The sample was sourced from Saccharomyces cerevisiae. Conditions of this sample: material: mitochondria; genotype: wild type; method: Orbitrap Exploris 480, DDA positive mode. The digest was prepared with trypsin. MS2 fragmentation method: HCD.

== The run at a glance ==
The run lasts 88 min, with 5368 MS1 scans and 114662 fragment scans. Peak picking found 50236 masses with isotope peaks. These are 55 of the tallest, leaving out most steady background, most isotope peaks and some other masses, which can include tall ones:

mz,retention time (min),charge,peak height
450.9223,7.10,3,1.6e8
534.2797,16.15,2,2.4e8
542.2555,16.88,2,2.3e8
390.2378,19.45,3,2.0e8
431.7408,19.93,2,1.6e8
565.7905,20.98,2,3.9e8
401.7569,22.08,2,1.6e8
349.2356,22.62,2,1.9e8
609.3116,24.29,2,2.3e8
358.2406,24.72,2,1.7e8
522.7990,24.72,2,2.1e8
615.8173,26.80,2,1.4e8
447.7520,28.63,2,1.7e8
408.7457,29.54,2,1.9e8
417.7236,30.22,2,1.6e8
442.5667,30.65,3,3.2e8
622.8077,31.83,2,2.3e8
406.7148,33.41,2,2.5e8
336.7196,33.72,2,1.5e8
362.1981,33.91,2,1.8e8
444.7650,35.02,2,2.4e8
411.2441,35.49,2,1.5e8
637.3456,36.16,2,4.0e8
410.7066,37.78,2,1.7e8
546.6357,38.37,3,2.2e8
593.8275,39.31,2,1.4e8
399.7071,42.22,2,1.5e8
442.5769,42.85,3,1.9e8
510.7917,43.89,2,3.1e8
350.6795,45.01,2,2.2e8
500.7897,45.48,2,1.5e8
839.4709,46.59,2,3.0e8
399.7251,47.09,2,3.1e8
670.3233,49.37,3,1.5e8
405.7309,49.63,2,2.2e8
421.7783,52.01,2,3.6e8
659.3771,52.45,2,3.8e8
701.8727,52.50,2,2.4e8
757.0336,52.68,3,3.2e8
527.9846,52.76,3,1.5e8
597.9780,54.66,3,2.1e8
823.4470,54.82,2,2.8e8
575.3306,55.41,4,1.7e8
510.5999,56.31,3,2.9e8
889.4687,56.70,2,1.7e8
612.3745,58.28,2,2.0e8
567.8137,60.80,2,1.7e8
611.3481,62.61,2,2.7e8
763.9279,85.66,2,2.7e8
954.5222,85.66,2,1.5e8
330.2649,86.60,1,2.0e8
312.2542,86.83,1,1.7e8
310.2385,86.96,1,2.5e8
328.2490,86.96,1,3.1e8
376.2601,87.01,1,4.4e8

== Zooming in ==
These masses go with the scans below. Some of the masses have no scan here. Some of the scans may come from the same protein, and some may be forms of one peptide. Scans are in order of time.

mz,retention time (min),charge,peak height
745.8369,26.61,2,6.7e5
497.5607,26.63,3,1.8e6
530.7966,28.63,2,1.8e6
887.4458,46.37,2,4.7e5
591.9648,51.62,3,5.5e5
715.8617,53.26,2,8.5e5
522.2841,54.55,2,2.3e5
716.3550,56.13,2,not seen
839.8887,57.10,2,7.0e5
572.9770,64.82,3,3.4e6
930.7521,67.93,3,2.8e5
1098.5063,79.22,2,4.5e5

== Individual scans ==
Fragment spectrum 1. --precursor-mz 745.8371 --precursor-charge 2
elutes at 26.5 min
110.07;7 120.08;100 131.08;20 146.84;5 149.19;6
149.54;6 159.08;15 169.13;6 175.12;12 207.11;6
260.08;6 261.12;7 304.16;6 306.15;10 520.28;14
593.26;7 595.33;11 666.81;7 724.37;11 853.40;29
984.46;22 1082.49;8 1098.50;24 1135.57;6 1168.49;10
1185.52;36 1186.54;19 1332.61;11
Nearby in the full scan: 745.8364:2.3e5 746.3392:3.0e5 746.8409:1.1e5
Peak identities:
175.12  y1
304.16  y2
595.33  y4
724.37  y5
853.40  y6
984.46  y7
1098.50  y8
1185.52  y9
593.26  y9²⁺
1332.61  y10
666.81  y10²⁺
159.08  b2
306.15  b3
1168.49  y9-NH3
131.08  a2
120.08  immonium F
Interpretation: SAFSNMEEYKER (prob. 99%)

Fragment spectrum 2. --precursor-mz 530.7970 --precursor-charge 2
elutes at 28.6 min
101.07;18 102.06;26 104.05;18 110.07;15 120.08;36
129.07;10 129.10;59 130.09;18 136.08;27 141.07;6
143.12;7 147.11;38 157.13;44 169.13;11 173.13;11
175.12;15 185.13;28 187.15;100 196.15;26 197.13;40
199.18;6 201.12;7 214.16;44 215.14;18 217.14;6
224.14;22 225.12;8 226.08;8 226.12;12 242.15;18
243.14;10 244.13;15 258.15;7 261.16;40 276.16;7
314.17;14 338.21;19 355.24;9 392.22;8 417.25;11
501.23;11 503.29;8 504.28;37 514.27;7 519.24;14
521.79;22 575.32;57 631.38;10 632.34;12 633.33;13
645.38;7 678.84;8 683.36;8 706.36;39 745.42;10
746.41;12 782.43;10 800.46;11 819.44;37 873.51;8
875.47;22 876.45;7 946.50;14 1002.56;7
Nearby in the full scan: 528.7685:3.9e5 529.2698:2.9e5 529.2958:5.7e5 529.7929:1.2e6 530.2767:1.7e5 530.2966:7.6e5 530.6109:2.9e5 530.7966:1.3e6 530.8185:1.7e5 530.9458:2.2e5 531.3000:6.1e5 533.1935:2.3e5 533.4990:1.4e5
Peak identities:
147.11  y1
261.16  y2
417.25  y4
504.28  y5
575.32  y6
706.36  y7
819.44  y8
242.15  b2
355.24  b3
129.10  y1-H2O
130.09  y1-NH3
244.13  y2-NH3
224.14  b2-H2O
225.12  b2-NH3
338.21  b3-NH3
683.36  b7-H2O
782.43  b8-H2O
101.07  a1
214.16  a2
521.79  p-H2O²⁺
104.05  immonium M
Interpretation: QLLMASGVNK (prob. 99%)
Likely interfering peptide: TLENEEEIKNLEK [z=3] - b2 215.14, y2 276.16, y4 503.29, y5 631.38, y7 873.51, y8 1002.56

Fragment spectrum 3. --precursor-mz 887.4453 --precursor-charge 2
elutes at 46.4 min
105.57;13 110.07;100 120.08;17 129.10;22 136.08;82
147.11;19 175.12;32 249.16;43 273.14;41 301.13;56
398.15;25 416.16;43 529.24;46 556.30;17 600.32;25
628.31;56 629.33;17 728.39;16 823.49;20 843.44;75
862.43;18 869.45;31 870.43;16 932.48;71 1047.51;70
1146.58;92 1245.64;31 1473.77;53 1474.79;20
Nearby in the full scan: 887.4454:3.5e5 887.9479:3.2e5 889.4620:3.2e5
Peak identities:
175.12  y1
932.48  y10
1047.51  y11
1146.58  y12
1245.64  y13
1473.77  y15
301.13  b2
416.16  b3
529.24  b4
628.31  b5
629.33  y7-H2O
398.15  b3-H2O
273.14  a2
600.32  a5
110.07  immonium H
136.08  immonium Y
Interpretation: HYDLVVN[Deamidated]GVELGGGSTR (prob. 90%)

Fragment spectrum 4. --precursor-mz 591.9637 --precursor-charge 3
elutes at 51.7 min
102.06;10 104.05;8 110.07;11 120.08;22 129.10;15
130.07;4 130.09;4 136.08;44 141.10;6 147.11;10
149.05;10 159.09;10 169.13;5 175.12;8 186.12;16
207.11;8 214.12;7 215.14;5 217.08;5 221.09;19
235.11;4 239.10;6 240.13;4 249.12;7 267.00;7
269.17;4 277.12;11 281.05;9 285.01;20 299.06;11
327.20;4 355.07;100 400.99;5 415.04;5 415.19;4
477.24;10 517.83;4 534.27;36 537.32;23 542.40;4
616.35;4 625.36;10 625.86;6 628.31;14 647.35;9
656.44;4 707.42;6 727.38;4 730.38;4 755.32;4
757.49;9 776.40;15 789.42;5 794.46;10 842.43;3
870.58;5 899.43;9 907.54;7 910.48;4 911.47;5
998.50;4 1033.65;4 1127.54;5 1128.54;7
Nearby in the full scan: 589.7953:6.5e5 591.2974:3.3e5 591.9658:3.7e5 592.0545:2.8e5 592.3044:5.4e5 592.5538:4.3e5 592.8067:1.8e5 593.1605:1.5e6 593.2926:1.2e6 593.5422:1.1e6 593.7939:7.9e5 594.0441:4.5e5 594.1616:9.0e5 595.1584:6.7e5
Peak identities:
175.12  y1
477.24  y5
534.27  y6
647.35  y7
776.40  y8
628.31  b5
727.38  b6
899.43  b8
998.50  b9
1127.54  b10
102.06  immonium E
110.07  immonium H
136.08  immonium Y
1128.54  b10+i
Interpretation: HYDLVVN[Deamidated]GVELGGGSTR (prob. 98%)

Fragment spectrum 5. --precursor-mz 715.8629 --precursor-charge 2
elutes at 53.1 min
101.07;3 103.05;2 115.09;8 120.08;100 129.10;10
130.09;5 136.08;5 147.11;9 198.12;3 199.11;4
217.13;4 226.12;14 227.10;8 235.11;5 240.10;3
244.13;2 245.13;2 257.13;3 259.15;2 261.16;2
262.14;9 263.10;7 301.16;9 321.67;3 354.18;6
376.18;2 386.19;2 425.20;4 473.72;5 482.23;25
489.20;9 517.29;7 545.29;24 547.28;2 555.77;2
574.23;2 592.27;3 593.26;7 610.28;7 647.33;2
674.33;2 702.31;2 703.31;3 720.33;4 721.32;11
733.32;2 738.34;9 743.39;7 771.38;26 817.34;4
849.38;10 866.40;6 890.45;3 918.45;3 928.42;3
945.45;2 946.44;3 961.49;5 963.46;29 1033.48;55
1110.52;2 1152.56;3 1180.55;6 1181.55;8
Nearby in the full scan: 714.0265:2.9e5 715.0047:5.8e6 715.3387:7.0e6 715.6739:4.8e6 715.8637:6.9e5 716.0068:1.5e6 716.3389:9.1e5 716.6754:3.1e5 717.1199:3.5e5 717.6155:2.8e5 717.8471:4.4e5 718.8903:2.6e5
Peak identities:
147.11  y1
261.16  y2
376.18  y3
129.10  y1-H2O
130.09  y1-NH3
244.13  y2-NH3
1152.56  b11-H2O
101.07  immonium Q
Interpretation: DSNGDIIQLVDNK (prob. 90%)
Likely interfering peptide: SGRPFPEFDFPQQQGYDK [z=3] - y2 262.14, b3 301.16, y3 425.20, b5 545.29, y5 610.28, y6 738.34, b7 771.38, y7 866.40, b8 918.45, y8 963.46, b9 1033.48, y9 1110.52, b10 1180.55

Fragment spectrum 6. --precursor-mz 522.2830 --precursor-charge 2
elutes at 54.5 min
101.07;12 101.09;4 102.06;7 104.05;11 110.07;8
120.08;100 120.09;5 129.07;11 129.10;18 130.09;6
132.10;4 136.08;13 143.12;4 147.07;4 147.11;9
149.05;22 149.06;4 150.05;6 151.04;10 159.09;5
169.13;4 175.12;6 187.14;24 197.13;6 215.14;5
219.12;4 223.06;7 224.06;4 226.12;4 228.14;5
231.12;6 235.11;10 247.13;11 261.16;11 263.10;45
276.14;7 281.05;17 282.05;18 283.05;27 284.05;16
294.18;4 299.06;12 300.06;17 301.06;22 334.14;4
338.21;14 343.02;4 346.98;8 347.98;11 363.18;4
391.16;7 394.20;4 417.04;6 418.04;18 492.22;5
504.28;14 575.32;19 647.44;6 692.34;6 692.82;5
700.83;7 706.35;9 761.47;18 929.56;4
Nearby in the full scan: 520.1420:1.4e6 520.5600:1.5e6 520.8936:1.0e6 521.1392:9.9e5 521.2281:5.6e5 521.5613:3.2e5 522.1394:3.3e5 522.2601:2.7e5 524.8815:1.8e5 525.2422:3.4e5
Relative to scan 2, the neutral mass is about 17.03 Da lighter. Shared peaks include scan 2's y1, y2, y5, y6 and y7. Moved by the same mass: that scan's b3 to 338.21.
Peak identities:
147.11  y1
261.16  y2
504.28  y5
575.32  y6
706.35  y7
338.21  b3
129.10  y1-H2O
130.09  y1-NH3
197.13  a2
101.07  immonium Q
104.05  immonium M
Interpretation: [Gln->pyro-Glu]-QLLMASGVNK (prob. 90%)

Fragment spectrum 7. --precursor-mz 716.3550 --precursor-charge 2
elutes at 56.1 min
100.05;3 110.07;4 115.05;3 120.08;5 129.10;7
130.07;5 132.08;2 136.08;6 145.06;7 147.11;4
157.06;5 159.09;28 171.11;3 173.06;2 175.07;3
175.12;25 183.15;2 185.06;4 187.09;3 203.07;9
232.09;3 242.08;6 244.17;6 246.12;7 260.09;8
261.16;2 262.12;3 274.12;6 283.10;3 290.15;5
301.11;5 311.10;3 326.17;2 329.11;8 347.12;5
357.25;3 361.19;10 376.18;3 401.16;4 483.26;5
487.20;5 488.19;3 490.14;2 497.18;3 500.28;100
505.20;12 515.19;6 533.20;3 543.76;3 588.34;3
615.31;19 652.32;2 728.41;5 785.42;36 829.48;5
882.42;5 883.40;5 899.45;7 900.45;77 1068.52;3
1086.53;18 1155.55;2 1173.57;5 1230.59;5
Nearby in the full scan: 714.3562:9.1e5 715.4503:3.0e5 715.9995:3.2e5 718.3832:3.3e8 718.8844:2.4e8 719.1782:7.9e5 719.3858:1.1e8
Relative to scan 5, the neutral mass is about 0.98 Da heavier. Recurring here: scan 5's y1, y2 and y3.
Peak identities:
147.11  y1
261.16  y2
376.18  y3
588.34  y5
829.48  y7
615.31  y11²⁺
203.07  b2
490.14  b5
129.10  y1-H2O
185.06  b2-H2O
175.07  a2
Interpretation: DSN[Deamidated]GDIIQLVDNK (prob. 70%) / another sequence or form (prob. 30%)

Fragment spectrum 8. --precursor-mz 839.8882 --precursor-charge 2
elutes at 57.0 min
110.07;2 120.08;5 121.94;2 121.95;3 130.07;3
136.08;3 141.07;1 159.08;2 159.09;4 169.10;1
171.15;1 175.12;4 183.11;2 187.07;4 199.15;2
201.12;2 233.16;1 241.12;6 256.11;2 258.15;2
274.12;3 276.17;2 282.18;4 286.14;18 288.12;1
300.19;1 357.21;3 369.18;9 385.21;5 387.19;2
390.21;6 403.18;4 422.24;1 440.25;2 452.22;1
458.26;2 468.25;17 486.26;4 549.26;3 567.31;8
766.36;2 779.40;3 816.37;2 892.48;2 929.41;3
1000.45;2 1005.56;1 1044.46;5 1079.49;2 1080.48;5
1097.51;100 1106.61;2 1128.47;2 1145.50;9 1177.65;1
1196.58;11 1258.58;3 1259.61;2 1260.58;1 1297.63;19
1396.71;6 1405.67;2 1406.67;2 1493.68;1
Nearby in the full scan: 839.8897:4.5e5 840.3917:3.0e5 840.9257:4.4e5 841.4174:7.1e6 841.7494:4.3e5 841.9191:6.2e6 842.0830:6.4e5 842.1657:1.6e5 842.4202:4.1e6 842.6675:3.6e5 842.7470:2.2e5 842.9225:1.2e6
Peak identities:
175.12  y1
452.22  y3
816.37  y6
1044.46  y8
1145.50  y9
1258.58  y10
1405.67  y11
274.12  b2
1128.47  y9-NH3
256.11  b2-H2O
403.18  b3-H2O
120.08  immonium F
136.08  immonium Y
159.09  immonium W
1406.67  y11+i
Interpretation: WSFLTNNSNYNYR (prob. 90%)

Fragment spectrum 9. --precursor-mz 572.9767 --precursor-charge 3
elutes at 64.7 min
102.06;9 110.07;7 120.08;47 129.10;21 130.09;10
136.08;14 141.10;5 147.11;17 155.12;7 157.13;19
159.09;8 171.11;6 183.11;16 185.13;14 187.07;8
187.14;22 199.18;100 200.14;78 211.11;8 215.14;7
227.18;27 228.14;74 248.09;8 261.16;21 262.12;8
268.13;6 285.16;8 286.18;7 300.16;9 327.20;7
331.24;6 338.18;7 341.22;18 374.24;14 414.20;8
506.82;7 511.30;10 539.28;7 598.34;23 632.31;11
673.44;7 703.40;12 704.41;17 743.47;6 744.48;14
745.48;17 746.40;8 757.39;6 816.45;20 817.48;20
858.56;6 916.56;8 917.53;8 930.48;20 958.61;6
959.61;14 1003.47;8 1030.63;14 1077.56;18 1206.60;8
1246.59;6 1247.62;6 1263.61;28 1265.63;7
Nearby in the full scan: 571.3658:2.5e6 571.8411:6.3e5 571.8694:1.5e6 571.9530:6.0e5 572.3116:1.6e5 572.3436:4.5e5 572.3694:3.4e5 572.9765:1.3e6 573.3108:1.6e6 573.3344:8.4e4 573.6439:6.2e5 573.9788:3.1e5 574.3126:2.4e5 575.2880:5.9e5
Peak identities:
147.11  y1
261.16  y2
374.24  y3
511.30  y4
598.34  y5
816.45  y7
930.48  y8
1077.56  y9
539.28  y9²⁺
1263.61  y11
632.31  y11²⁺
227.18  b2
341.22  b3
1206.60  b11
129.10  y1-H2O
130.09  y1-NH3
1246.59  y11-NH3
199.18  a2
171.11  int. LG
187.07  int. GE
200.14  int. IN-CO
228.14  int. IN
262.12  int. FN
285.16  int. NLG
300.16  int. LGE
338.18  int. SHL
414.20  int. NLGE
102.06  immonium E
110.07  immonium H
120.08  immonium F
Interpretation: IINLGEFNAFSHLNK (prob. 99%)

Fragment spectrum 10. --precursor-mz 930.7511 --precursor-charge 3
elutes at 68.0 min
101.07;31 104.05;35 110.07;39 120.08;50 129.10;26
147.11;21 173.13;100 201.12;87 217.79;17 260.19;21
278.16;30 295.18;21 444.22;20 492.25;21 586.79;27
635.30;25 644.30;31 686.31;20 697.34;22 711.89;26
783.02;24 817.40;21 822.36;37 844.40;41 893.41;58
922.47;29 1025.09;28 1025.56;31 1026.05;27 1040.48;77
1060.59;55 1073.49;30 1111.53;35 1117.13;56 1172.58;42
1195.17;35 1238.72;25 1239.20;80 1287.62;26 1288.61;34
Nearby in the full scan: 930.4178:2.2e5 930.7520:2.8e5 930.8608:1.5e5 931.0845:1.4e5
Peak identities:
147.11  y1
278.16  y2
492.25  y4
822.36  y7
893.41  y8
1040.48  y9
1111.53  y10
686.31  y12²⁺
697.34  b6
844.40  b7
1073.49  b9
1172.58  b10
586.79  b10²⁺
1287.62  b11
644.30  b11²⁺
129.10  y1-H2O
635.30  b11-H2O²⁺
101.07  immonium Q
104.05  immonium M
120.08  immonium F
Interpretation: ADRQPEFTQVDMEMAFANSEDVMK picked at isotope +1 (prob. 99%)

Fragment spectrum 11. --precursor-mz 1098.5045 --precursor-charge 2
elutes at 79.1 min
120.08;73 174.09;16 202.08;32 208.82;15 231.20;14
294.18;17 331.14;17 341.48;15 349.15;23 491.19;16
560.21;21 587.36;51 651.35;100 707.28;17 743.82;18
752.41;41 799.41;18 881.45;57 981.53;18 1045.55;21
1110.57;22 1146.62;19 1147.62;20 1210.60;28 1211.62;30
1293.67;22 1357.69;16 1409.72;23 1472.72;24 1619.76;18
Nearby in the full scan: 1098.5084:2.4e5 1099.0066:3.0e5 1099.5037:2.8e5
Peak identities:
294.18  y2
651.35  y5
752.41  y6
881.45  y7
1210.60  y10
1357.69  y11
1472.72  y12
1619.76  y13
202.08  b2
349.15  b3
587.36  y5-CH4SO
1146.62  y10-CH4SO
1293.67  y11-CH4SO
331.14  b3-H2O
560.21  b5-NH3
707.28  b6-NH3
174.09  a2
491.19  int. NNFD
120.08  immonium F
1147.62  y10-CH4SO+i
Interpretation: NSFNNFDFTEVETPM[Oxidation]LFK (prob. 99%)

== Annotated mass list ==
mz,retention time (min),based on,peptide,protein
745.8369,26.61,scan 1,SAFSNMEEYKER,MSD1
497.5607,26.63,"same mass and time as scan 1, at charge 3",SAFSNMEEYKER,MSD1
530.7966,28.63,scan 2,QLLMASGVNK,MSD1
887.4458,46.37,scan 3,HYDLVVN[Deamidated]GVELGGGSTR,MSD1
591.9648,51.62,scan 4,HYDLVVN[Deamidated]GVELGGGSTR,MSD1
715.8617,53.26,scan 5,DSNGDIIQLVDNK,MSD1
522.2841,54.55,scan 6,[Gln->pyro-Glu]-QLLMASGVNK,MSD1
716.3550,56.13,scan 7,DSN[Deamidated]GDIIQLVDNK (uncertain),"MSD1, if the peptide is right"
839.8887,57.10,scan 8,WSFLTNNSNYNYR,MSD1
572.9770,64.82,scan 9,IINLGEFNAFSHLNK,MSD1
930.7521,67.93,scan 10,ADRQPEFTQVDMEMAFANSEDVMK picked at isotope +1,MSD1
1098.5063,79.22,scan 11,NSFNNFDFTEVETPM[Oxidation]LFK,MSD1

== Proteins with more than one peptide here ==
- Scans 1, 2, 3, 4, 5, 6, 8, 9, 10 and 11: 8 peptides of Aspartate--tRNA ligase, mitochondrial (MSD1, P15179). These scans cover residues 74-86, 177-194, 230-239, 254-277, 343-357, 369-393 and 544-560 of its 658 residues. Scan 7 may belong here too.